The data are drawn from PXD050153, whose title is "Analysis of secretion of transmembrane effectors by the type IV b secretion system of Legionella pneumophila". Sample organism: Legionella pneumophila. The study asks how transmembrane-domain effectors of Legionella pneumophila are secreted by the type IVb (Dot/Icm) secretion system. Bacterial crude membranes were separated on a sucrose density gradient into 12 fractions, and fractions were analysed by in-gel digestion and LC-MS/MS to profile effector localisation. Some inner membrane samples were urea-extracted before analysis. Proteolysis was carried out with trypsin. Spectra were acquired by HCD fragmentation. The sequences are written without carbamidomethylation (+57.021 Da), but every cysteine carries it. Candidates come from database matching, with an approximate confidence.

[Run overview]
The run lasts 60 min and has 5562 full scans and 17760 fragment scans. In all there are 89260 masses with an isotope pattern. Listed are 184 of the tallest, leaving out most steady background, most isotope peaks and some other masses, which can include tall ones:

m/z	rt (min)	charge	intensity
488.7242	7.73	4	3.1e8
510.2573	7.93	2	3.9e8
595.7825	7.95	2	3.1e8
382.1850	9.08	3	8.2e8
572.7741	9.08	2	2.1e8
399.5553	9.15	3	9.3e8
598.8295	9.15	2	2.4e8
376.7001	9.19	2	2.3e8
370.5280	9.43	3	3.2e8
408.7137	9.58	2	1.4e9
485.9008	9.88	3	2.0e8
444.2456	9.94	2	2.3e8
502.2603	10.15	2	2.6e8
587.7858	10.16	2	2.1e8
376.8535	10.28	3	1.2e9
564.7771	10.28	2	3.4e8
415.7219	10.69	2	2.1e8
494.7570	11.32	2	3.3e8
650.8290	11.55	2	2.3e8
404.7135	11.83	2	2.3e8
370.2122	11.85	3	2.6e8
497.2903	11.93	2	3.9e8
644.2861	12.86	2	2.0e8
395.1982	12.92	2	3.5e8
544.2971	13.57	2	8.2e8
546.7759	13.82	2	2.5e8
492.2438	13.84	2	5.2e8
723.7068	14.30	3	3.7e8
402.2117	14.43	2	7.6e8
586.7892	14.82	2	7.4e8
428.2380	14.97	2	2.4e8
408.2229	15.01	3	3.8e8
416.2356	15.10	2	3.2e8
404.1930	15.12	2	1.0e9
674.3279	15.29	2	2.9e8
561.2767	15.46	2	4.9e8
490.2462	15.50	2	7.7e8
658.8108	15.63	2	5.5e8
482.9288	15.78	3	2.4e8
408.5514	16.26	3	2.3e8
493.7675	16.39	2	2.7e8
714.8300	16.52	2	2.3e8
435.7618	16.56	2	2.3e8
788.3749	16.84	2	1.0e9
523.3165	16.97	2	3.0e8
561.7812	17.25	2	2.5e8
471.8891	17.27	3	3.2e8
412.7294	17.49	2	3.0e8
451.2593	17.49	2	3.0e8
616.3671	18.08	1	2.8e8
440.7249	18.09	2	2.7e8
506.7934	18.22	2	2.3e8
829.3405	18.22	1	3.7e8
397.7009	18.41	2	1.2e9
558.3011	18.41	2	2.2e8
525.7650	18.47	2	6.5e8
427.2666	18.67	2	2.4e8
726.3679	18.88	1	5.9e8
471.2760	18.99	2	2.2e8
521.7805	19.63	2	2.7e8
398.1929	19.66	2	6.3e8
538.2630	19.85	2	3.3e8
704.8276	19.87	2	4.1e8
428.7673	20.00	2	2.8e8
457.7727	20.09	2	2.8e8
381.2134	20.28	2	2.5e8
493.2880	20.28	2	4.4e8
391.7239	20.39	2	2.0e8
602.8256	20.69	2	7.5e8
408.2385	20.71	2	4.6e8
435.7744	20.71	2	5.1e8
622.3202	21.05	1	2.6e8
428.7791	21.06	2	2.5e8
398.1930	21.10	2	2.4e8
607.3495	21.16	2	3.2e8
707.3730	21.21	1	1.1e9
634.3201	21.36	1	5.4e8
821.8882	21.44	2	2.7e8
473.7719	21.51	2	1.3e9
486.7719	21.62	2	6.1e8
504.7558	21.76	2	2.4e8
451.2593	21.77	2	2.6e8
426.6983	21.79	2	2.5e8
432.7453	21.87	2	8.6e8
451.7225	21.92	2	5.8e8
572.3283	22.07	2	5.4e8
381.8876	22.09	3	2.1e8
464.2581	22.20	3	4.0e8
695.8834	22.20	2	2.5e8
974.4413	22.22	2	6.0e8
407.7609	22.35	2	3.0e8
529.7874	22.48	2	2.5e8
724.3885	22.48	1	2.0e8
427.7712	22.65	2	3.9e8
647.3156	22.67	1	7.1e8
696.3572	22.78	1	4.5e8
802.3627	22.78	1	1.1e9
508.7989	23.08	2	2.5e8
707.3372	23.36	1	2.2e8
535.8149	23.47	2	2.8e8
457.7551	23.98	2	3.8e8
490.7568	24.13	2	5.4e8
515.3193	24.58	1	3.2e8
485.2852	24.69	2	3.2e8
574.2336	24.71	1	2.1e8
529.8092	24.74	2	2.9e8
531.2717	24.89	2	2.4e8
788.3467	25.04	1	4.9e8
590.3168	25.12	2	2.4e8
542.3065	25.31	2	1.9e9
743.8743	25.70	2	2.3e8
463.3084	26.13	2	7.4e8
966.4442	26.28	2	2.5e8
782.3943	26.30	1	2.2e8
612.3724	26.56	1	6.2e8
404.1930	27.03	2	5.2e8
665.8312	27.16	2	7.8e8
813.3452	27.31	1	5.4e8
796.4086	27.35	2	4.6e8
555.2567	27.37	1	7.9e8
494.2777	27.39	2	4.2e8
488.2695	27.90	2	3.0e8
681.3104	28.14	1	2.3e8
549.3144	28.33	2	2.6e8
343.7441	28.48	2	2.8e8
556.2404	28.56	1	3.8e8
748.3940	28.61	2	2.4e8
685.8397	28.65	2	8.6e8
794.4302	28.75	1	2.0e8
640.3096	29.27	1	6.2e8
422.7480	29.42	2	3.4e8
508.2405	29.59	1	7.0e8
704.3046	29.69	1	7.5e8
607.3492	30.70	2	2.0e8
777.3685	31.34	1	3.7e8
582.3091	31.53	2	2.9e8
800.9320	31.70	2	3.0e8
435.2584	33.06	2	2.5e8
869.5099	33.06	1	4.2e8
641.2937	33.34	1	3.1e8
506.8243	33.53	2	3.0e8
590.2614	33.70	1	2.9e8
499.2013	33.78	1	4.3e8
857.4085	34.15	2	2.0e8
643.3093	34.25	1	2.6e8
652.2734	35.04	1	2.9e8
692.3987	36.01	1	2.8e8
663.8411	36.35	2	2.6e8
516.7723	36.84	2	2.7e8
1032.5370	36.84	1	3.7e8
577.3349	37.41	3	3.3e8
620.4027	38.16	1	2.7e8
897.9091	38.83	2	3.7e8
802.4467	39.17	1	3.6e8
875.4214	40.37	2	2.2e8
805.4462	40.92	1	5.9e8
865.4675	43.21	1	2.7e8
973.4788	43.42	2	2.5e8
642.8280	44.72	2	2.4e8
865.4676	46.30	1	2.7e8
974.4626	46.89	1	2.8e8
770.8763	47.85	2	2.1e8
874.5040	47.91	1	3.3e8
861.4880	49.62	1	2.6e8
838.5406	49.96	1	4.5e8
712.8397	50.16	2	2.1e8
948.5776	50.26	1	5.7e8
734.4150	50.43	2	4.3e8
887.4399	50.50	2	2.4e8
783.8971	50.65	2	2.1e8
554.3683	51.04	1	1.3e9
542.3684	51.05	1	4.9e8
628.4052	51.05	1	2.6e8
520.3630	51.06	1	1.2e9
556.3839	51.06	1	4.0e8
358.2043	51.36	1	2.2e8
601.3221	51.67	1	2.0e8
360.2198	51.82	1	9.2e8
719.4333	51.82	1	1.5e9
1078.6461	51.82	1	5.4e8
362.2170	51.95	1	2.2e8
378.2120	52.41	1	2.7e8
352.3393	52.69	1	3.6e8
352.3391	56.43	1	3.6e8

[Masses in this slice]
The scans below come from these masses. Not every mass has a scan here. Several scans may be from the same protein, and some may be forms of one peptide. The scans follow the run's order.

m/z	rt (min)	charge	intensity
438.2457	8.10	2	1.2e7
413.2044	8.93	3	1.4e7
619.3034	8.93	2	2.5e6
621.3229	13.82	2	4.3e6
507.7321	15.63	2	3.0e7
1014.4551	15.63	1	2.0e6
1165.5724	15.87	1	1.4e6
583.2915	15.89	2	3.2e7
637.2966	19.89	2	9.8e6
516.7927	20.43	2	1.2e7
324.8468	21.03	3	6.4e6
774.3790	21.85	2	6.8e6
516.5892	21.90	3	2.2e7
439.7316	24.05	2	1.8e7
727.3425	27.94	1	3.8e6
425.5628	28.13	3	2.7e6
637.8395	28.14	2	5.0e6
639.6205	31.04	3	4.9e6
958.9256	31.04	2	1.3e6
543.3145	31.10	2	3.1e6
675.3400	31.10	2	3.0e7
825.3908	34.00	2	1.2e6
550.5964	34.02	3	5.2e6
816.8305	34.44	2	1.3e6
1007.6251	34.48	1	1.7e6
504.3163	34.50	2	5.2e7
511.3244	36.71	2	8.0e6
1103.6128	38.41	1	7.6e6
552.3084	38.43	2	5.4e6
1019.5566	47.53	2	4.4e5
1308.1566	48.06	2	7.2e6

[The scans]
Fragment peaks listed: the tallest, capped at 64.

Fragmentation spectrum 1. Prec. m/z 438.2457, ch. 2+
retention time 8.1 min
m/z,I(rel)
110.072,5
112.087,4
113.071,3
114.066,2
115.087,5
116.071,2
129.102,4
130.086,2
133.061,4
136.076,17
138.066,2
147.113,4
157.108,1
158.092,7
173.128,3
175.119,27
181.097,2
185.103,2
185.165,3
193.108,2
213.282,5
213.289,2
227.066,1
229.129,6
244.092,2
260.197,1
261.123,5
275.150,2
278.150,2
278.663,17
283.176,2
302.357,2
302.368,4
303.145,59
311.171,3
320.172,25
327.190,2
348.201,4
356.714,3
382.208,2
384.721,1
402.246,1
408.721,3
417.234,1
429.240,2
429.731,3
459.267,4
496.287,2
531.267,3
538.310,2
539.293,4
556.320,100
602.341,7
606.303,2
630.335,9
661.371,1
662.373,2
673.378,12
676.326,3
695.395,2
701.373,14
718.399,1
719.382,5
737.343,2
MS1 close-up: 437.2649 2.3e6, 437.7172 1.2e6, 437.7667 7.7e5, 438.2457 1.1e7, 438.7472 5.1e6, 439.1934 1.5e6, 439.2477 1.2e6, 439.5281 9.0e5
Best match: YRPGGVAR
Match confidence: 99%
Peak assignments:
* 556.320 = y6
* 303.145 = b2-NH3
* 175.119 = y1
* 320.172 = b2
* 136.076 = Imm-Y
* 278.663 = y6++
* 701.373 = b7
* 673.378 = a7
* 630.335 = b6
* 158.092 = y1-NH3
* 602.341 = a6
* 229.129 = y2-NH3
* 459.267 = y5
* 348.201 = y7-NH3++
* 112.087 = Imm-R-NH3
* 539.293 = y6-NH3
* 356.714 = y7++
* 311.171 = internal-PGGV
* 429.731 = p-NH3++
* 531.267 = b5
* 695.395 = y7-NH3
* 429.240 = p-H2O++
* 382.208 = internal-PGGVA
* 157.108 = y1-H2O
* 402.246 = y4

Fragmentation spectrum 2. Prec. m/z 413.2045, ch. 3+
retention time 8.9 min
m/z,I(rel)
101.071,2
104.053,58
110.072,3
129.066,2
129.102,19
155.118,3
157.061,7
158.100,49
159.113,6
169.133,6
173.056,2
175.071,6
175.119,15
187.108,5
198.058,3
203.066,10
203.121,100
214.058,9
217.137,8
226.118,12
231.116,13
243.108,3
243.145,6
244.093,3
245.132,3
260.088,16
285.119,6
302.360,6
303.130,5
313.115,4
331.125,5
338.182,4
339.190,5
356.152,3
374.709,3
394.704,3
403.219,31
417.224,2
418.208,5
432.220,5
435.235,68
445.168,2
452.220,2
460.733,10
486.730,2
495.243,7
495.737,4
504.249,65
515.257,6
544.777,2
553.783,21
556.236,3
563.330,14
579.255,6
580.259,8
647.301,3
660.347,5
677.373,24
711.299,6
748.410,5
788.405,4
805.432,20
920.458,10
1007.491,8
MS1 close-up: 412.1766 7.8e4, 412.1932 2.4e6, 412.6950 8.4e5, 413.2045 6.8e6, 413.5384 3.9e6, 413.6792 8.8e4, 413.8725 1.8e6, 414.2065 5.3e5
Best match: MVSDGANKPYR
Match confidence: 99%
Peak assignments:
* 203.121 = a2
* 435.235 = y3
* 504.249 = y9++
* 104.053 = Imm-M
* 403.219 = y7++
* 677.373 = y5
* 553.783 = y10++
* 805.432 = y7
* 260.088 = internal-SDG
* 175.119 = y1
* 563.330 = y4
* 231.116 = b2
* 460.733 = y8++
* 203.066 = internal-SD
* 920.458 = y8
* 1007.491 = y9
* 495.243 = y9-H2O++
* 175.071 = internal-SD-CO
* 159.113 = internal-VS-CO
* 243.145 = internal-NK
* 187.108 = internal-VS
* 748.410 = y6
* 331.125 = internal-SDGA
* 339.190 = y5++
* 418.208 = y3-NH3
* 660.347 = y5-NH3
* 338.182 = y2
* 495.737 = y9-NH3++
* 788.405 = y7-NH3
* 394.704 = y7-NH3++
* 243.108 = internal-GAN
* 374.709 = y6++
* 244.093 = internal-DGA
* 544.777 = y10-H2O++
* 129.066 = internal-GA
* 417.224 = y3-H2O
* 452.220 = y8-NH3++
* 101.071 = internal-GA-CO
* 173.056 = internal-DG

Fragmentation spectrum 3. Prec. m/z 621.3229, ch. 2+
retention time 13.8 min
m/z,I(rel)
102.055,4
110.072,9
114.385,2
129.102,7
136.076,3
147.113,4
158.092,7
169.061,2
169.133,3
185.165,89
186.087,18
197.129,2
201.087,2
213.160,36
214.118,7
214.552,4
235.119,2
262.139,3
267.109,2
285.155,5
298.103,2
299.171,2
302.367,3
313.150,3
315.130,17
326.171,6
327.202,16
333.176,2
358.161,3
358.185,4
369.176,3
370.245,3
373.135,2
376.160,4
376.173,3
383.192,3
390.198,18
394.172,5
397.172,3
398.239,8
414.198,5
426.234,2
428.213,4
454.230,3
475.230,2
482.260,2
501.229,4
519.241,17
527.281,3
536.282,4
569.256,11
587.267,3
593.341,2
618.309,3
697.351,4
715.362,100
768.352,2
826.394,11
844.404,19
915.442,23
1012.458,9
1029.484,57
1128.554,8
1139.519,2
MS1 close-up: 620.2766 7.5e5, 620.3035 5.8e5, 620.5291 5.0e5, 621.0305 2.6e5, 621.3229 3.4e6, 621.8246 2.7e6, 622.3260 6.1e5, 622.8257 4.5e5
Best match: IVNAEPVEGADK
Match confidence: 99%
Peak assignments:
* 715.362 = y7
* 185.165 = a2
* 1029.484 = y10
* 213.160 = b2
* 915.442 = y9
* 844.404 = y8
* 390.198 = y4
* 186.087 = internal-NA
* 315.130 = internal-NAE
* 519.241 = y5
* 327.202 = b3
* 569.256 = internal-PVEGAD
* 826.394 = y8-H2O
* 1012.458 = y10-NH3
* 1128.554 = y11
* 398.239 = b4
* 158.092 = internal-NA-CO
* 214.118 = internal-VN
* 129.102 = y1-H2O
* 326.171 = internal-EPV
* 285.155 = internal-VNA
* 414.198 = internal-VNAE
* 358.185 = y7++
* 697.351 = y7-H2O
* 501.229 = y5-H2O
* 147.113 = y1
* 102.055 = Imm-E
* 383.192 = internal-PVEG
* 454.230 = internal-PVEGA
* 262.139 = y2
* 527.281 = b5
* 169.133 = internal-PV-CO
* 370.245 = a4
* 618.309 = y6
* 197.129 = internal-PV
* 201.087 = internal-AE
* 333.176 = y3
* 373.135 = internal-EGAD

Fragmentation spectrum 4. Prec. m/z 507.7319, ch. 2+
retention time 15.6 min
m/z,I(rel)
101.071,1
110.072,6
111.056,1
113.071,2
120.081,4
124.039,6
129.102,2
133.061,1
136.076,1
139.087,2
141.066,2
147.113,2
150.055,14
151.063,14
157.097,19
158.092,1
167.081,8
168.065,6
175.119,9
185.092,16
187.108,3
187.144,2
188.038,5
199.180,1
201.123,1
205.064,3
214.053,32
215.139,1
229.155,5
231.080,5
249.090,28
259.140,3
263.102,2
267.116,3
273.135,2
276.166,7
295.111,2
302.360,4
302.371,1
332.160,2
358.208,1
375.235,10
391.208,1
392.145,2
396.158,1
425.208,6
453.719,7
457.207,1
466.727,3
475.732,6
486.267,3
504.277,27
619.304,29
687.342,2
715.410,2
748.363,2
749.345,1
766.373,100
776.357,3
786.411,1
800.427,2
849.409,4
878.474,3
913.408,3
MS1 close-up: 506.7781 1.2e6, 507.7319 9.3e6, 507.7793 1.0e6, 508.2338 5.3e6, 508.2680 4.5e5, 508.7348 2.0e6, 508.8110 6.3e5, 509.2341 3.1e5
Best match: TM(ox)FDEVTR
Match confidence: 99%
Peak assignments:
* 766.373 = y6
* 619.304 = y5
* 249.090 = b2
* 504.277 = y4
* 185.092 = b2-CH4SO
* 375.235 = y3
* 175.119 = y1
* 276.166 = y2
* 475.732 = p-CH4SO++
* 425.208 = y7-CH4SO++
* 231.080 = b2-H2O
* 849.409 = y7-CH4SO
* 120.081 = Imm-F
* 259.140 = y2-NH3
* 913.408 = y7
* 267.116 = internal-M(ox)F-CO
* 486.267 = y4-H2O
* 392.145 = internal-FDE
* 263.102 = internal-FD
* 748.363 = y6-H2O
* 295.111 = internal-M(ox)F
* 332.160 = b3-CH4SO
* 457.207 = y7++
* 749.345 = y6-NH3
* 201.123 = internal-VT
* 396.158 = b3
* 158.092 = y1-NH3
* 358.208 = y3-NH3

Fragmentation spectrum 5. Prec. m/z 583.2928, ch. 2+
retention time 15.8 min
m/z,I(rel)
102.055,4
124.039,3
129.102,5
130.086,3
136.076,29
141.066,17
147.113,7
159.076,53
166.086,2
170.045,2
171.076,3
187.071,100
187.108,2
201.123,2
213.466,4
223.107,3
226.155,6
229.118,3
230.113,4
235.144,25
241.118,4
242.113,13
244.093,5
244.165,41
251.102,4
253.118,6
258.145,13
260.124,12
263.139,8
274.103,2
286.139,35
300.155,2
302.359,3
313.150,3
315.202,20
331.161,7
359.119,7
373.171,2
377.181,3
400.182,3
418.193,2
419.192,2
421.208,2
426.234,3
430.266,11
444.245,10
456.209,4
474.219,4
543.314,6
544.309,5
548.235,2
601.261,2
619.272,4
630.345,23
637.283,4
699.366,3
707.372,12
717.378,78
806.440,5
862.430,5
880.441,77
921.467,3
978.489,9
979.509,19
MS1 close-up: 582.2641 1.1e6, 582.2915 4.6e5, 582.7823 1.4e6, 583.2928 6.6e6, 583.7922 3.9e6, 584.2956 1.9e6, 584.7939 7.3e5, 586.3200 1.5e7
Best match: GEVYSSVEAPK
Match confidence: 99%
Peak assignments:
* 187.071 = b2
* 717.378 = y7
* 880.441 = y8
* 159.076 = a2
* 244.165 = y2
* 286.139 = b3
* 136.076 = Imm-Y
* 235.144 = internal-VY-CO
* 630.345 = y6
* 315.202 = y3
* 979.509 = y9
* 258.145 = a3
* 444.245 = y4
* 263.139 = internal-VY
* 147.113 = y1
* 543.314 = y5
* 226.155 = y2-H2O
* 129.102 = y1-H2O
* 862.430 = y8-H2O
* 102.055 = Imm-E
* 251.102 = internal-YS
* 229.118 = internal-EV
* 130.086 = y1-NH3
* 223.107 = internal-YS-CO
* 699.366 = y7-H2O
* 426.234 = y4-H2O
* 201.123 = internal-EV-CO
* 300.155 = internal-VEA
* 187.108 = internal-SV

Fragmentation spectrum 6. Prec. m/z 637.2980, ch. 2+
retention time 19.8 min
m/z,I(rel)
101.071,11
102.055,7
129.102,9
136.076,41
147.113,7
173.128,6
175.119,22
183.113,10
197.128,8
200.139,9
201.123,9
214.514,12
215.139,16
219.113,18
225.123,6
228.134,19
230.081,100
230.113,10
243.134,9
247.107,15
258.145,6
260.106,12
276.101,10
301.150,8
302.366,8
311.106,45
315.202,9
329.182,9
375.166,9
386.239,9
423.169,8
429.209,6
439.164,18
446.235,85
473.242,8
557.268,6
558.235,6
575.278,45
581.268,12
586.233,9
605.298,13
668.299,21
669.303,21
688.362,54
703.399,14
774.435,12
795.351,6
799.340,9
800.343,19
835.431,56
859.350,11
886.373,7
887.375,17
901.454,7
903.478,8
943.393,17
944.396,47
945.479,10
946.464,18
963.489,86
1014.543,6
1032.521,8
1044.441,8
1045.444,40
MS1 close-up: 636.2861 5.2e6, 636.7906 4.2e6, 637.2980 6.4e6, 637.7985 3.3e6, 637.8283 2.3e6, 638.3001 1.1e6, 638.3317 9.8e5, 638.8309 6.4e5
Best match: YM(ox)QFIEPSSR
Match confidence: 99%
Peak assignments:
* 963.489 = y8
* 446.235 = y4
* 835.431 = y7
* 688.362 = y6
* 575.278 = y5
* 311.106 = b2
* 136.076 = Imm-Y
* 175.119 = y1
* 946.464 = y8-NH3
* 439.164 = b3
* 215.139 = internal-IE-CO
* 247.107 = b2-CH4SO
* 605.298 = p-CH4SO++
* 101.071 = Imm-Q
* 945.479 = y8-H2O
* 276.101 = internal-M(ox)Q
* 375.166 = b3-CH4SO
* 243.134 = internal-IE
* 586.233 = b4
* 473.242 = y8-H2O++
* 423.169 = internal-M(ox)QF
* 102.055 = Imm-E
* 557.268 = y5-H2O
* 558.235 = a4
* 225.123 = internal-IE-H2O
* 429.209 = y4-NH3

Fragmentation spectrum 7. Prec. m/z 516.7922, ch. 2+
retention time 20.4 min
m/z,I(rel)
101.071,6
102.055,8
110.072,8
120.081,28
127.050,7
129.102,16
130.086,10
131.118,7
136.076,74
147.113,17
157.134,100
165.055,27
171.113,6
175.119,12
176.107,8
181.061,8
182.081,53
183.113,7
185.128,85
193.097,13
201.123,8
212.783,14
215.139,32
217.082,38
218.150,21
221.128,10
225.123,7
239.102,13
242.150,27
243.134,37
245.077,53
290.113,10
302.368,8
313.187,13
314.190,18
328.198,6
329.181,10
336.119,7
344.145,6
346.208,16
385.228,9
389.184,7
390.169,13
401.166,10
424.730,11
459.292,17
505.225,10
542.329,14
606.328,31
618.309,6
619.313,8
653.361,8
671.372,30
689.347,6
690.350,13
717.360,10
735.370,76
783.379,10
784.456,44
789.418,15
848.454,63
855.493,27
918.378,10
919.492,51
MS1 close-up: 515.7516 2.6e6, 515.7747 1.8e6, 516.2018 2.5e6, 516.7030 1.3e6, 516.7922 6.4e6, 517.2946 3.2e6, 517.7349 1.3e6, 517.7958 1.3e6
Best match: IAIEM(ox)IQAK
Match confidence: 99%
Peak assignments:
* 157.134 = a2
* 185.128 = b2
* 735.370 = y6
* 848.454 = y7
* 919.492 = y8
* 784.456 = y7-CH4SO
* 606.328 = y5
* 671.372 = y6-CH4SO
* 855.493 = y8-CH4SO
* 218.150 = y2
* 459.292 = y4
* 147.113 = y1
* 346.208 = y3
* 129.102 = y1-H2O
* 542.329 = y5-CH4SO
* 313.187 = internal-IQA
* 390.169 = internal-IEM(ox)
* 424.730 = y7++
* 329.181 = y3-NH3
* 717.360 = y6-H2O
* 130.086 = y1-NH3
* 102.055 = Imm-E
* 201.123 = y2-NH3
* 389.184 = internal-M(ox)IQ
* 101.071 = Imm-Q
* 328.198 = y3-H2O

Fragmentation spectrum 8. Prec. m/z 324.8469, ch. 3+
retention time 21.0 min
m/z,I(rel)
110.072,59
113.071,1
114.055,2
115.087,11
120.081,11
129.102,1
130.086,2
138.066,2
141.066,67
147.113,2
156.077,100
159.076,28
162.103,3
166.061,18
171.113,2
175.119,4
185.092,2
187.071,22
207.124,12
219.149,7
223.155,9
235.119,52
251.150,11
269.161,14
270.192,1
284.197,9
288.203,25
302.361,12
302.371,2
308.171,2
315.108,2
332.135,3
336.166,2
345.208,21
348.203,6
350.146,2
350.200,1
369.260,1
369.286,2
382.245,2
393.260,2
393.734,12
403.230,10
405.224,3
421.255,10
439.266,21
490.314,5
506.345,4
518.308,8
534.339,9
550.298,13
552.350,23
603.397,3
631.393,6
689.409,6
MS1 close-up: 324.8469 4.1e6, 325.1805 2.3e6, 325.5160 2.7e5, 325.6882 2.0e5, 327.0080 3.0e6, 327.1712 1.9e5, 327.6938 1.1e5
Best match: ADPHIGLLH
Match confidence: 99%
Peak assignments:
* 156.077 = y1
* 110.072 = Imm-H
* 235.119 = internal-PH
* 159.076 = a2
* 552.350 = y5
* 187.071 = b2
* 439.266 = y4
* 345.208 = y6++
* 269.161 = y2
* 393.734 = y7++
* 207.124 = internal-PH-CO
* 251.150 = y2-H2O
* 421.255 = y4-H2O
* 284.197 = internal-IGL
* 518.308 = internal-PHIGL
* 689.409 = y6
* 631.393 = internal-PHIGLL
* 348.203 = internal-PHI
* 405.224 = internal-PHIG
* 350.146 = internal-DPH
* 138.066 = y1-H2O
* 308.171 = internal-HIG
* 382.245 = y3
* 171.113 = internal-IG

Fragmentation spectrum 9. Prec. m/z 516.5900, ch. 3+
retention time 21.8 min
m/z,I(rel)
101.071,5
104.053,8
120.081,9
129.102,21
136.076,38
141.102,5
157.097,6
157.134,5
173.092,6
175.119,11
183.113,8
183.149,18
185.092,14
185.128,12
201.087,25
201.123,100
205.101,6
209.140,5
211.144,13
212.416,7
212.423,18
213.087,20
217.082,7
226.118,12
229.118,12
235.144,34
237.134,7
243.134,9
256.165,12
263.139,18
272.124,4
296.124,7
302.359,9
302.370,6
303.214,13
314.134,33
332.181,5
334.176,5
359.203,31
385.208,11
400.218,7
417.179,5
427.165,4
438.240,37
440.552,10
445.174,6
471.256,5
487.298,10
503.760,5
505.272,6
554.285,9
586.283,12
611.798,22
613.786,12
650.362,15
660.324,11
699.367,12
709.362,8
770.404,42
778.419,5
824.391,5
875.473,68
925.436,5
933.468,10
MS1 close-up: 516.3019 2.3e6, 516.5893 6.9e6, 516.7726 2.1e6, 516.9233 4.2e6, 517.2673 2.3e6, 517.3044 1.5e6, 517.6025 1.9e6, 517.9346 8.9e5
Best match: DLPDTMPQYKPSR
Match confidence: 99%
Peak assignments:
* 201.123 = a2
* 875.473 = y7
* 136.076 = Imm-Y
* 438.240 = y7++
* 314.134 = internal-PDT
* 359.203 = y3
* 611.798 = y10++
* 213.087 = internal-PD
* 183.149 = internal-LP-CO
* 650.362 = y5
* 185.092 = internal-PS
* 211.144 = internal-LP
* 226.118 = internal-PQ
* 229.118 = b2
* 660.324 = y11++
* 175.119 = y1
* 487.298 = y4
* 440.552 = y11+++
* 554.285 = y9++
* 104.053 = Imm-M
* 296.124 = internal-PDT-H2O
* 217.082 = internal-DT
* 445.174 = internal-PDTM
* 157.097 = internal-PS-CO
* 503.760 = y8++
* 101.071 = Imm-Q
* 778.419 = y6

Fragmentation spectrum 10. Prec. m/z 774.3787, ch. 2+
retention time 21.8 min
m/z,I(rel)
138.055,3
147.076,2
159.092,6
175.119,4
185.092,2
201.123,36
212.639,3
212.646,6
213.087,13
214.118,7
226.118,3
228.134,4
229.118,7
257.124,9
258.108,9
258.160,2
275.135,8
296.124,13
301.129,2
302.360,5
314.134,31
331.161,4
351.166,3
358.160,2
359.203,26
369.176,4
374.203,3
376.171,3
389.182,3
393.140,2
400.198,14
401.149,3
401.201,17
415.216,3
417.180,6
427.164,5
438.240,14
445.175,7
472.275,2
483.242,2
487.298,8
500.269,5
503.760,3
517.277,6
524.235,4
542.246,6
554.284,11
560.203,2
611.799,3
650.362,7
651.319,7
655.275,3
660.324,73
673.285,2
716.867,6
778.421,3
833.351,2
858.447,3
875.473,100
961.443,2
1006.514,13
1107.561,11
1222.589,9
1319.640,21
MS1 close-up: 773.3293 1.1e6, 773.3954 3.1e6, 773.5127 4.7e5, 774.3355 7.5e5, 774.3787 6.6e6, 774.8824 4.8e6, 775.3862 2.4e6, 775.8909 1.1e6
Same neutral mass as scan 9, at another charge and at about the same time. Shared peaks include that scan's y5, y6, y7, y7++, y8++, y9++, y10++ and y11++.
Best match: DLPDTMPQYKPSR
Match confidence: 99%
Peak assignments:
* 875.473 = y7
* 660.324 = y11++
* 201.123 = a2
* 314.134 = internal-PDT
* 359.203 = y3
* 1319.640 = y11
* 438.240 = y7++
* 213.087 = internal-PD
* 296.124 = internal-PDT-H2O
* 1006.514 = y8
* 1107.561 = y9
* 554.284 = y9++
* 1222.589 = y10
* 487.298 = y4
* 651.319 = y11-H2O++
* 650.362 = y5
* 229.118 = b2
* 445.175 = internal-PDTM
* 517.277 = internal-PQYK
* 542.246 = b5
* 716.867 = y12++
* 524.235 = b5-H2O
* 175.119 = y1
* 778.421 = y6
* 655.275 = b6-H2O
* 226.118 = internal-PQ
* 611.799 = y10++
* 389.182 = internal-PQY
* 858.447 = y7-NH3
* 503.760 = y8++
* 185.092 = internal-PS
* 673.285 = b6

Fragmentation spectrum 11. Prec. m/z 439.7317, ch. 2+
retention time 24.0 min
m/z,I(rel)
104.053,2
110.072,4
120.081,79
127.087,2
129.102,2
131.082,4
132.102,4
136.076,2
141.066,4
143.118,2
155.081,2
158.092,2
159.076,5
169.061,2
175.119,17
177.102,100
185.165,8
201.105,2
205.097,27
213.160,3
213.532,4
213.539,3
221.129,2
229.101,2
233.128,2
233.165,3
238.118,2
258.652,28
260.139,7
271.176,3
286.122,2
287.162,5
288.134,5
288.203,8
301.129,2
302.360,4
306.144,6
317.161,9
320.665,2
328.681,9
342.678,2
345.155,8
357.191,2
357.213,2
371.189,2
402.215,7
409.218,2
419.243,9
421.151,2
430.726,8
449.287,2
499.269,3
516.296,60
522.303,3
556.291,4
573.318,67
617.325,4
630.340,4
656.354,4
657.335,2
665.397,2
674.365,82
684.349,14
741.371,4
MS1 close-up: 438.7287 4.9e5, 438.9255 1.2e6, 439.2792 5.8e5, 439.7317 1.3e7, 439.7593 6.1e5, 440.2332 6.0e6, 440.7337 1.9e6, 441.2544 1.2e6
Best match: GFTGPMLR
Match confidence: 99%
Peak assignments:
* 177.102 = a2
* 674.365 = y6
* 120.081 = Imm-F
* 573.318 = y5
* 516.296 = y4
* 258.652 = y4++
* 205.097 = b2
* 175.119 = y1
* 419.243 = y3
* 328.681 = y6-H2O++
* 345.155 = b4-H2O
* 288.203 = y2
* 430.726 = p-H2O++
* 402.215 = y3-NH3
* 306.144 = b3
* 287.162 = y5++
* 159.076 = internal-TG
* 288.134 = b3-H2O
* 556.291 = y5-NH3
* 141.066 = internal-TG-H2O
* 656.354 = y6-H2O
* 131.082 = internal-TG-CO
* 499.269 = y4-NH3
* 271.176 = y2-NH3
* 229.101 = internal-PM
* 155.081 = internal-GP
* 657.335 = y6-NH3
* 127.087 = internal-GP-CO
* 201.105 = internal-PM-CO
* 104.053 = Imm-M
* 158.092 = y1-NH3
* 286.122 = internal-GPM

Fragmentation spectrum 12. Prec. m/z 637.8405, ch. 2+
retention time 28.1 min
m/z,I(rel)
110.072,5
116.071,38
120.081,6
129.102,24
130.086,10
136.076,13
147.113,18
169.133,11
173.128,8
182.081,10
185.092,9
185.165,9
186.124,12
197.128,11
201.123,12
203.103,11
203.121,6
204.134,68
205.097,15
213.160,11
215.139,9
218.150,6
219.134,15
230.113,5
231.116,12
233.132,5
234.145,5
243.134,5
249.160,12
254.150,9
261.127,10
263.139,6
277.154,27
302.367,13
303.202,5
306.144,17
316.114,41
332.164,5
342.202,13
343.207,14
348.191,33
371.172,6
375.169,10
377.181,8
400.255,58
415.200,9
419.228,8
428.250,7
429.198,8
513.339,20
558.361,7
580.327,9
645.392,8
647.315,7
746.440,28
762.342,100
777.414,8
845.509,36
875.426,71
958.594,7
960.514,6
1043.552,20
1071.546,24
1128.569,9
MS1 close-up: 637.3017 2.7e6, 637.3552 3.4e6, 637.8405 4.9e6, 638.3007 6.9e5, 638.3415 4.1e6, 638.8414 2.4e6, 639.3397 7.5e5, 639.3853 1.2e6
Best match: DRVEFDIPVGK
Match confidence: 98%
Peak assignments:
* 762.342 = b6
* 875.426 = b7
* 204.134 = y2
* 400.255 = y4
* 1071.546 = b9
* 129.102 = y1-H2O
* 1043.552 = a9
* 513.339 = y5
* 147.113 = y1
* 343.207 = a3
* 186.124 = y2-H2O
* 169.133 = internal-PV-CO
* 197.128 = internal-PV
* 130.086 = y1-NH3
* 254.150 = internal-PVG
* 580.327 = y10++
* 1128.569 = b10
* 647.315 = b5
* 120.081 = Imm-F
* 303.202 = y3

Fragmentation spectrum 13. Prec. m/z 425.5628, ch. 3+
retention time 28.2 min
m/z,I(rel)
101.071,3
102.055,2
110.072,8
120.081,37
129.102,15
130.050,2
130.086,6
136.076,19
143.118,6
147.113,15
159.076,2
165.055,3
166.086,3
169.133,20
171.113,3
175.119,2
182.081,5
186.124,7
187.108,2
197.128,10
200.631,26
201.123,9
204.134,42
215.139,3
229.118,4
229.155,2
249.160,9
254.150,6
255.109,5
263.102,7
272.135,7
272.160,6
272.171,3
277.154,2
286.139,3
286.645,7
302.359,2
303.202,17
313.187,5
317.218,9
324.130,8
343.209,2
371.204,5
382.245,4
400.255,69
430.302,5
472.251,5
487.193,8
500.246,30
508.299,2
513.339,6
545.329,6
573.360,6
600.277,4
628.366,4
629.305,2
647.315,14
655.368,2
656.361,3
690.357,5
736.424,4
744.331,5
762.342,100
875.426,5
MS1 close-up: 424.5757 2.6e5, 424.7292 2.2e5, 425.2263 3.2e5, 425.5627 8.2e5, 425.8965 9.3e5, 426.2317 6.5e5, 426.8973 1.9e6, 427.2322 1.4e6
The same neutral mass as scan 12, at another charge and at about the same time. The peaks in common include that scan's b5, b6, b7, y1, y2, y3, y4 and y5.
Best match: DRVEFDIPVGK
Match confidence: 99%
Peak assignments:
* 762.342 = b6
* 400.255 = y4
* 204.134 = y2
* 120.081 = Imm-F
* 500.246 = b4
* 200.631 = y4++
* 169.133 = internal-PV-CO
* 303.202 = y3
* 129.102 = y1-H2O
* 147.113 = y1
* 647.315 = b5
* 197.128 = internal-PV
* 201.123 = internal-VE-CO
* 186.124 = y2-H2O
* 263.102 = internal-FD
* 272.135 = b2
* 130.086 = y1-NH3
* 254.150 = internal-PVG
* 513.339 = y5
* 371.204 = b3
* 472.251 = a4
* 255.109 = b2-NH3
* 744.331 = b6-H2O
* 875.426 = b7
* 628.366 = y6
* 382.245 = y4-H2O
* 229.118 = internal-VE
* 102.055 = Imm-E
* 629.305 = b5-H2O
* 187.108 = y2-NH3
* 343.209 = a3

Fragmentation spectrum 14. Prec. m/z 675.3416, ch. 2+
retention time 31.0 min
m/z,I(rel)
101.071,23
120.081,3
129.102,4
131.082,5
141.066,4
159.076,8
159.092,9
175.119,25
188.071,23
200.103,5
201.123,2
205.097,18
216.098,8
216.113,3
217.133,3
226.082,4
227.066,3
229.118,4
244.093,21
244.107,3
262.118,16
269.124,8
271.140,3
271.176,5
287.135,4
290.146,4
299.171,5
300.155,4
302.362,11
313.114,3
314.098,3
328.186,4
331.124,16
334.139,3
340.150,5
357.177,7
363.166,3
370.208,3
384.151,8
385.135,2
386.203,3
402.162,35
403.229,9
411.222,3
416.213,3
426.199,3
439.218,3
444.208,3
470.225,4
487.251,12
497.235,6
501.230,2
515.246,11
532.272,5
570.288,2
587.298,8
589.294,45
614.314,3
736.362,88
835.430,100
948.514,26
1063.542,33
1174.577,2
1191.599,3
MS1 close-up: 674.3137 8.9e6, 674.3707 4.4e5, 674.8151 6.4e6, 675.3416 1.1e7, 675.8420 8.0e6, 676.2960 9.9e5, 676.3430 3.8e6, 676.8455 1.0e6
Best match: ASQDIVFGEIDR
Match confidence: 99%
Peak assignments:
* 835.430 = y7
* 736.362 = y6
* 589.294 = y5
* 402.162 = b4
* 1063.542 = y9
* 948.514 = y8
* 175.119 = y1
* 101.071 = Imm-Q
* 244.093 = internal-QD
* 205.097 = internal-FG
* 331.124 = internal-SQD
* 487.251 = a5
* 515.246 = b5
* 403.229 = y3
* 269.124 = b3-H2O
* 159.076 = b2
* 216.098 = internal-SQ
* 587.298 = y10-H2O++
* 384.151 = b4-H2O
* 357.177 = internal-QDI
* 497.235 = b5-H2O
* 131.082 = a2
* 532.272 = y4
* 287.135 = b3
* 290.146 = y2
* 300.155 = internal-GEI
* 229.118 = internal-DI
* 141.066 = b2-H2O
* 328.186 = internal-DIV
* 1191.599 = y10
* 386.203 = y3-NH3
* 614.314 = b6
* 444.208 = internal-SQDI
* 120.081 = Imm-F
* 313.114 = internal-SQD-H2O
* 334.139 = internal-FGE
* 385.135 = b4-NH3
* 201.123 = internal-DI-CO
* 1174.577 = y10-NH3

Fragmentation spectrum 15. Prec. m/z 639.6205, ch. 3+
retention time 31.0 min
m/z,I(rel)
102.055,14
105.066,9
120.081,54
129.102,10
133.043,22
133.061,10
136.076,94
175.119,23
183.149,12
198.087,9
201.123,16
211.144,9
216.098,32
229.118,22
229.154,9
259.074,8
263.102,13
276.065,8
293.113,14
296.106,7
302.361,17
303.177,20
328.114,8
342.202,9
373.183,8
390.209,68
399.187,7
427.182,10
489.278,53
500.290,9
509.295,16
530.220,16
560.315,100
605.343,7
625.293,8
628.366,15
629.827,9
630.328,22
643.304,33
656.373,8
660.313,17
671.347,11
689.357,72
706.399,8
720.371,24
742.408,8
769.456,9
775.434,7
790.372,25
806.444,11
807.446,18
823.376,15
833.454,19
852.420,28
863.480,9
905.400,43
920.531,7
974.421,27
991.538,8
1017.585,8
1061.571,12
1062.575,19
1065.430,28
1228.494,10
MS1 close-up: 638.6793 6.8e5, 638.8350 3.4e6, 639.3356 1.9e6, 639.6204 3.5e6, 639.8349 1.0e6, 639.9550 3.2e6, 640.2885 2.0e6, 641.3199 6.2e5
Best match: EREDLFDCYEAVSGAR
Match confidence: 99%
Peak assignments:
* 560.315 = y6
* 136.076 = Imm-Y
* 689.357 = y7
* 390.209 = y4
* 120.081 = Imm-F
* 489.278 = y5
* 905.400 = b7
* 643.304 = b5
* 216.098 = internal-SGA
* 852.420 = y8
* 1065.430 = b8
* 790.372 = b6
* 175.119 = y1
* 133.043 = Imm-C(cam)
* 229.118 = internal-DL
* 303.177 = y3
* 530.220 = b4
* 201.123 = internal-DL-CO
* 102.055 = a1
* 293.113 = internal-YE
* 263.102 = internal-FD
* 671.347 = y7-H2O
* 1228.494 = b9
* 198.087 = internal-SGA-H2O
* 625.293 = b5-H2O
* 276.065 = internal-DC
* 373.183 = y4-NH3

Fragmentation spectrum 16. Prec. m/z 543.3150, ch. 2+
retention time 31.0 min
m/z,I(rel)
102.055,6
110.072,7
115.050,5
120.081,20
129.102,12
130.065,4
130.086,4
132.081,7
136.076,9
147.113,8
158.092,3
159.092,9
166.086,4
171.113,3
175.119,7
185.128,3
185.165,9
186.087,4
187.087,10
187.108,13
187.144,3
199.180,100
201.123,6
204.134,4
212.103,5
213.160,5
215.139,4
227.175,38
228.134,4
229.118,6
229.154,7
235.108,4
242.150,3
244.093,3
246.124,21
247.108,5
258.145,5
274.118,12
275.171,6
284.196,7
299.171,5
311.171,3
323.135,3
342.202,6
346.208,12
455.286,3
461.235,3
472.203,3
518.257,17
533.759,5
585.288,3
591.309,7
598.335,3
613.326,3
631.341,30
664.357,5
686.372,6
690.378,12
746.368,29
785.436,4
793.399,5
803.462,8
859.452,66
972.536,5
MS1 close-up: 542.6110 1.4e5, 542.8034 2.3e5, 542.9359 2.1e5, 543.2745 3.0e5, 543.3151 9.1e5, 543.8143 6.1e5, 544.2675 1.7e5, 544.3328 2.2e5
Best match: LILDLGDAQK
Match confidence: 99%
Peak assignments:
* 199.180 = a2
* 859.452 = y8
* 227.175 = b2
* 631.341 = y6
* 746.368 = y7
* 518.257 = y5
* 129.102 = y1-H2O
* 346.208 = y3
* 147.113 = y1
* 229.118 = internal-LD
* 201.123 = internal-LD-CO
* 275.171 = y2
* 342.202 = internal-ILD
* 258.145 = y2-NH3
* 972.536 = y9
* 130.086 = y1-NH3
* 613.326 = y6-H2O
* 461.235 = y4
* 244.093 = internal-GDA
* 455.286 = b4
Another precursor seems to contribute: IGIIVVTTDR/2 at m/z 543.83, with b2 171.113, y1 175.119, b3 284.196, y5 591.309, y6 690.378, y7 803.462

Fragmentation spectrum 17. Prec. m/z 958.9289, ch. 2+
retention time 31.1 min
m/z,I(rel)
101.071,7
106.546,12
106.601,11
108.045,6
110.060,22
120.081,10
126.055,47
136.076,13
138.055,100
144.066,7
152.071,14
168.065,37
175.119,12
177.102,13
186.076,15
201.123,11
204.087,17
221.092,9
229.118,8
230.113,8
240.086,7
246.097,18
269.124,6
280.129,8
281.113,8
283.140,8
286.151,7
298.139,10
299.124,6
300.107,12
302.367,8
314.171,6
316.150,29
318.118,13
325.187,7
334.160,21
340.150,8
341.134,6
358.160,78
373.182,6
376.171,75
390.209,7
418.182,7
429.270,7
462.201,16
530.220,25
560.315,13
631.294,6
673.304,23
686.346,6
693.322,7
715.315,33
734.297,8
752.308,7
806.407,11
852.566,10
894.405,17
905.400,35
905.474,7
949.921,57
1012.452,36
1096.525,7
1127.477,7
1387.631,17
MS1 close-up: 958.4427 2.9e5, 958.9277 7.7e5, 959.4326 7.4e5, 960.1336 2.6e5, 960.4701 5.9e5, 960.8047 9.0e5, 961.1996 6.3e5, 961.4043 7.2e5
Same neutral mass as scan 15, at another charge and at about the same time. The peaks in common include that scan's b4, b7, y1, y4 and y6.
Best match: EREDLFDCYEAVSGAR
Match confidence: 99%
Peak assignments:
* 358.160 = internal-EDL
* 949.921 = p-H2O++
* 1012.452 = y9
* 905.400 = b7
* 530.220 = b4
* 894.405 = y15++
* 1387.631 = y12
* 560.315 = y6
* 136.076 = Imm-Y
* 175.119 = y1
* 120.081 = Imm-F
* 340.150 = internal-EDL-H2O
* 286.151 = b2
* 390.209 = y4
* 1127.477 = y10
* 269.124 = b2-NH3
* 373.182 = y4-NH3

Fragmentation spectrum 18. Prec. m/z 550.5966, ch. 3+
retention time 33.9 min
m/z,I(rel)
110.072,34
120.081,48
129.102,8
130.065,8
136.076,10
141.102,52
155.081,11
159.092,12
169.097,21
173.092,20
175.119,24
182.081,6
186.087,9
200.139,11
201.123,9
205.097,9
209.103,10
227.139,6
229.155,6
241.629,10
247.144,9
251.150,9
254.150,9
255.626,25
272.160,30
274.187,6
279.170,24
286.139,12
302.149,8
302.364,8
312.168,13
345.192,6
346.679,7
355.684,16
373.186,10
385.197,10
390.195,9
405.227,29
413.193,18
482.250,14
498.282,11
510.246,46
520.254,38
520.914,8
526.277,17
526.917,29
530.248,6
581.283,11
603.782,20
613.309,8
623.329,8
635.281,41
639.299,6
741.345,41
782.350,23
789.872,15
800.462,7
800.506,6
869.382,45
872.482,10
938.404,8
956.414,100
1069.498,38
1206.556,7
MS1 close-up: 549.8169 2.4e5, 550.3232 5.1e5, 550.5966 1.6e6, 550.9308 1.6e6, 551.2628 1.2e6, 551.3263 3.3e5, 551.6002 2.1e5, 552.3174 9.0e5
Best match: APGFAHLSSFDDMVR
Match confidence: 99%
Peak assignments:
* 956.414 = y8
* 141.102 = a2
* 120.081 = Imm-F
* 510.246 = internal-PGFAH
* 869.382 = y7
* 741.345 = y13++
* 635.281 = y5
* 520.254 = y4
* 1069.498 = y9
* 110.072 = Imm-H
* 405.227 = y3
* 526.917 = y14+++
* 175.119 = y1
* 782.350 = y6
* 169.097 = b2
* 603.782 = y10++
* 413.193 = internal-GFAH
* 789.872 = y14++
* 155.081 = internal-PG
* 581.283 = b6
* 373.186 = b4
* 209.103 = internal-AH
* 201.123 = internal-LS
* 251.150 = internal-HL
* 205.097 = internal-GF
* 623.329 = internal-PGFAHL
* 938.404 = y8-H2O
* 302.149 = internal-PGF
* 1206.556 = y10
* 639.299 = y11++
* 274.187 = y2
* 345.192 = a4

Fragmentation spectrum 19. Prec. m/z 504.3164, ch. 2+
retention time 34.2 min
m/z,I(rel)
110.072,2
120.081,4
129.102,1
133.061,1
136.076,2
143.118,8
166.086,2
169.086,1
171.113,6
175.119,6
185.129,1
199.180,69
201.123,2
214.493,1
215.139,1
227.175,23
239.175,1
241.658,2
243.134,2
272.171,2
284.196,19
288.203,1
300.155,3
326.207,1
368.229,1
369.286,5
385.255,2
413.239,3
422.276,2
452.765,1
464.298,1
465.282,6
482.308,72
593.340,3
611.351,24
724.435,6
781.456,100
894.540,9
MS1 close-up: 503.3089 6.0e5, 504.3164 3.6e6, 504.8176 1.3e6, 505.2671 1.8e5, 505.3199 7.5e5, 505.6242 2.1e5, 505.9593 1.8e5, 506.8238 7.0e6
Best match: LLGIEPPLR
Match confidence: 99%
Peak assignments:
* 781.456 = y7
* 482.308 = y4
* 199.180 = a2
* 611.351 = y5
* 227.175 = b2
* 284.196 = b3
* 894.540 = y8
* 143.118 = internal-LG-CO
* 465.282 = y4-NH3
* 724.435 = y6
* 171.113 = internal-LG
* 175.119 = y1
* 593.340 = y5-H2O
* 413.239 = internal-LGIE
* 300.155 = internal-GIE
* 243.134 = internal-IE
* 385.255 = y3
* 241.658 = y4++
* 464.298 = y4-H2O
* 368.229 = y3-NH3
* 215.139 = internal-IE-CO
* 288.203 = y2

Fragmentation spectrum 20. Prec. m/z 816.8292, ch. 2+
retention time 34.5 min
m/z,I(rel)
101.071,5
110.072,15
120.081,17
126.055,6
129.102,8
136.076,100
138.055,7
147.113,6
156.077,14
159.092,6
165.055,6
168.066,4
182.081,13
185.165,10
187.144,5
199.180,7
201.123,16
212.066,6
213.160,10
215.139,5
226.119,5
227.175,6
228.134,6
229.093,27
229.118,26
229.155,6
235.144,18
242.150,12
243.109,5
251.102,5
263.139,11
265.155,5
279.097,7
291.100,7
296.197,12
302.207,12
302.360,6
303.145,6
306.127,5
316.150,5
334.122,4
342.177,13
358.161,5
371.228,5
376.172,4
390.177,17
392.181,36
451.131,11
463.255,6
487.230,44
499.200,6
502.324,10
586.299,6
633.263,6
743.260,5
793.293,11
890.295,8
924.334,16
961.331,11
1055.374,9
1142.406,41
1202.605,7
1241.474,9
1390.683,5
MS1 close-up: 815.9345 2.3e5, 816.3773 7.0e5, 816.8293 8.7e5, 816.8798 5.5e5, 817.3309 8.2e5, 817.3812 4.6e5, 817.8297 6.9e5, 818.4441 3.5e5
Best match: LDYVSMMCNEHAY
Match confidence: 99%
Peak assignments:
* 136.076 = Imm-Y
* 1142.406 = y9
* 392.181 = b3
* 229.118 = b2
* 235.144 = internal-YV-CO
* 390.177 = y3
* 201.123 = a2
* 924.334 = y7
* 110.072 = Imm-H
* 182.081 = y1
* 263.139 = internal-YV
* 793.293 = y6
* 1241.474 = y10
* 1055.374 = y8
* 279.097 = internal-DY
* 633.263 = y5
* 251.102 = internal-DY-CO

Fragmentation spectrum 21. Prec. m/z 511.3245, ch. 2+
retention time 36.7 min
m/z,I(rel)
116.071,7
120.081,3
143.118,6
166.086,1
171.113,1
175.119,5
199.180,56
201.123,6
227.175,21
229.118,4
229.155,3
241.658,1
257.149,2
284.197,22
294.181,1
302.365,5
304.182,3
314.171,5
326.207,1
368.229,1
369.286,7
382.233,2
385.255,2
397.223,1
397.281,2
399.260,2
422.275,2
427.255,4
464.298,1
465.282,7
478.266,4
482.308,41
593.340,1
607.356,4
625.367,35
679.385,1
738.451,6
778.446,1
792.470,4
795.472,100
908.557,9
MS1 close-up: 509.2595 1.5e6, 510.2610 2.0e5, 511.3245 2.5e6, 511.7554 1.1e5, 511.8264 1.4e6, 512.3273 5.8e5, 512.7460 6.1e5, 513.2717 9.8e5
Relative to scan 19, the neutral mass is about 14.02 Da heavier. The peaks in common include scan 19's b2, b3, y1, y3, y4 and y4++. Moved by the same mass: scan 19's y5 to 625.367, y6 to 738.451, y7 to 795.472, y8 to 908.557.
Best match: LLGIE(me)PPLR
Match confidence: 90%
Peak assignments:
* 795.472 = y7
* 199.180 = a2
* 482.308 = y4
* 625.367 = y5
* 284.197 = b3
* 227.175 = b2
* 908.557 = y8
* 369.286 = a4
* 465.282 = y4-NH3
* 738.451 = y6
* 143.118 = internal-LG-CO
* 314.171 = internal-GIE(me)
* 175.119 = y1
* 607.356 = y5-H2O
* 427.255 = internal-LGIE(me)
* 229.155 = internal-IE(me)-CO
* 304.182 = y5-H2O++
* 385.255 = y3
* 257.149 = internal-IE(me)
* 397.281 = b4
* 464.298 = y4-H2O
* 241.658 = y4++
* 171.113 = internal-LG
* 368.229 = y3-NH3
* 778.446 = y7-NH3

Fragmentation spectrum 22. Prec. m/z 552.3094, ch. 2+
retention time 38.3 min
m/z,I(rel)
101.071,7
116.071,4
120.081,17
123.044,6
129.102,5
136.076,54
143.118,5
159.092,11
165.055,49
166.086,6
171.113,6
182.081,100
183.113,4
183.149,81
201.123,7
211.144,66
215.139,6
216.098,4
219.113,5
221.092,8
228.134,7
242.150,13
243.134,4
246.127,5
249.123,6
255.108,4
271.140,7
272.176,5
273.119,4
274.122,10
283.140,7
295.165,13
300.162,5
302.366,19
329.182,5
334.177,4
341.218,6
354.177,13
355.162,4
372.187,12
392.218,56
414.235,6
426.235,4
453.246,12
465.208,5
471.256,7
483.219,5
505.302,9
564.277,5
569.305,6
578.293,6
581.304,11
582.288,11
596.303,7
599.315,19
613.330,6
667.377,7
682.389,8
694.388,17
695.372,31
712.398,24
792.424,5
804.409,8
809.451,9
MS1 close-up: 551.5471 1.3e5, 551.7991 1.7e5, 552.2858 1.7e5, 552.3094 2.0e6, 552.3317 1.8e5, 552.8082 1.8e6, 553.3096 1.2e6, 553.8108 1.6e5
Best match: VGNTVQIPIY
Match confidence: 99%
Peak assignments:
* 182.081 = y1
* 183.149 = internal-IP-CO
* 211.144 = internal-IP
* 392.218 = y3
* 136.076 = Imm-Y
* 695.372 = b7-NH3
* 712.398 = b7
* 599.315 = b6
* 694.388 = b7-H2O
* 242.150 = internal-QI
* 354.177 = b4-H2O
* 295.165 = y2
* 453.246 = b5-H2O
* 372.187 = b4
* 581.304 = b6-H2O
* 582.288 = b6-NH3
* 505.302 = y4
* 809.451 = b8
* 201.123 = internal-TV
* 471.256 = b5
* 228.134 = internal-VQ
* 101.071 = Imm-Q
* 271.140 = b3
* 341.218 = internal-VQI
* 792.424 = b8-NH3
* 129.102 = a2
* 329.182 = internal-TVQ
* 355.162 = b4-NH3
* 216.098 = internal-NT
* 255.108 = internal-GNT-H2O
* 183.113 = internal-TV-H2O
* 273.119 = internal-GNT

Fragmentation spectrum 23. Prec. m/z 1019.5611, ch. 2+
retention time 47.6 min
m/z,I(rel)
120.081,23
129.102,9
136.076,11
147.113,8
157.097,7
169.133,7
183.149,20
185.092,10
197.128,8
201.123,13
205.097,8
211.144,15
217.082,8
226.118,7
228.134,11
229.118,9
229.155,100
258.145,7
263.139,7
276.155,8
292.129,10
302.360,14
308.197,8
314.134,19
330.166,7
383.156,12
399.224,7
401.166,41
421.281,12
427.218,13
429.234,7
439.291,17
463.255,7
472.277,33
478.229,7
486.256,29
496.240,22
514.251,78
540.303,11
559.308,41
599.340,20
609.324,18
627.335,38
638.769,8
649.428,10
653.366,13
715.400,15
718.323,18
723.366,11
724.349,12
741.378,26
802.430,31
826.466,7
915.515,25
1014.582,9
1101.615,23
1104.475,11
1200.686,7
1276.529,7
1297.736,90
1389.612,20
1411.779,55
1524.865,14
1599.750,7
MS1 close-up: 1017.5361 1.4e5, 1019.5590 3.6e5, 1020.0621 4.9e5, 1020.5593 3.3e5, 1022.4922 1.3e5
Best match: SPTDLINPVSVISGVSPVEK
Match confidence: 99%
Peak assignments:
* 1297.736 = y13
* 514.251 = b5
* 1411.779 = y14
* 401.166 = b4
* 559.308 = y5
* 627.335 = b6
* 472.277 = y4
* 802.430 = y8
* 486.256 = a5
* 741.378 = b7
* 915.515 = y9
* 1101.615 = y11
* 496.240 = b5-H2O
* 599.340 = a6
* 314.134 = internal-PTD
* 609.324 = b6-H2O
* 715.400 = y7
* 1524.865 = y15
* 427.218 = internal-PTDL
* 201.123 = internal-IS
* 724.349 = b7-NH3
* 383.156 = b4-H2O
* 228.134 = internal-IN
* 723.366 = b7-H2O
* 540.303 = internal-PTDLI
* 185.092 = b2
* 229.118 = internal-DL
* 1014.582 = y10
* 129.102 = y1-H2O
* 217.082 = internal-TD
* 197.128 = internal-PV
* 147.113 = y1
* 276.155 = y2
* 157.097 = a2
* 258.145 = a3
* 1200.686 = y12
* 330.166 = internal-TDL
* 169.133 = internal-PV-CO

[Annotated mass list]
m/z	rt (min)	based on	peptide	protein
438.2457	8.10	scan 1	YRPGGVAR	nuoD
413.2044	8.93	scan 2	MVSDGANKPYR	nuoD
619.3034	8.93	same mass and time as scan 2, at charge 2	MVSDGANKPYR	nuoD
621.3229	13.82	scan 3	IVNAEPVEGADK	metG
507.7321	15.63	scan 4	TM(ox)FDEVTR	nuoD
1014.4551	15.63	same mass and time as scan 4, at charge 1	TM(ox)FDEVTR	nuoD
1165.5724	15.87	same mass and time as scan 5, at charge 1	GEVYSSVEAPK	nuoD
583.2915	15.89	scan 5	GEVYSSVEAPK	nuoD
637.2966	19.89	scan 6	YM(ox)QFIEPSSR	udk
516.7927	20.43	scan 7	IAIEM(ox)IQAK	udk
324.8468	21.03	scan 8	ADPHIGLLH	nuoD
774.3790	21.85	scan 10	DLPDTMPQYKPSR	nuoD
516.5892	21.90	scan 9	DLPDTMPQYKPSR	nuoD
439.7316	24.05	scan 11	GFTGPMLR	nuoD
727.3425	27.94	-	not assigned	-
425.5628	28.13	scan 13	DRVEFDIPVGK	nuoD
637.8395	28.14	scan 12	DRVEFDIPVGK	nuoD
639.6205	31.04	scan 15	EREDLFDCYEAVSGAR	nuoD
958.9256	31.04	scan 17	EREDLFDCYEAVSGAR	nuoD
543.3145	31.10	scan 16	LILDLGDAQK	metG
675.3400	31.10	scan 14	ASQDIVFGEIDR	nuoD
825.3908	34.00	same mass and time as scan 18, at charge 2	APGFAHLSSFDDMVR	nuoD
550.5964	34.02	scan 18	APGFAHLSSFDDMVR	nuoD
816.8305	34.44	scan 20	LDYVSMMCNEHAY	nuoD
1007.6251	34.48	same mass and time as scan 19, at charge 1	LLGIEPPLR	nuoD
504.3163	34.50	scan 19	LLGIEPPLR	nuoD
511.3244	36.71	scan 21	LLGIE(me)PPLR	nuoD
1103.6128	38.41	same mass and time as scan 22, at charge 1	VGNTVQIPIY	udk
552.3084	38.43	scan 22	VGNTVQIPIY	udk
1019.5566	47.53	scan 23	SPTDLINPVSVISGVSPVEK	metG
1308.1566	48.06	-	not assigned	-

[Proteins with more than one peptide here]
- Scans 1, 2, 4, 5, 8, 9, 10, 11, 12, 13, 14, 15, 17, 18, 19, 20 and 21: 13 peptides of NADH-quinone oxidoreductase subunit D (nuoD, Q5ZRU1). These scans cover residues 36-44, 66-78, 85-93, 99-106, 133-148, 154-174, 239-246, 264-274, 348-358, 365-375, 380-394 and 406-417 of its 417 residues.
- Scans 3, 16 and 23: 3 peptides of Methionine--tRNA ligase (metG, Q5ZRJ9). These scans cover residues 166-185, 581-592 and 596-605 of its 670 residues.
- Scans 6, 7 and 22: 3 peptides of Uridine kinase (udk, A0AAN5T0L4). These scans cover residues 107-116, 197-206 and 220-228 of its 240 residues.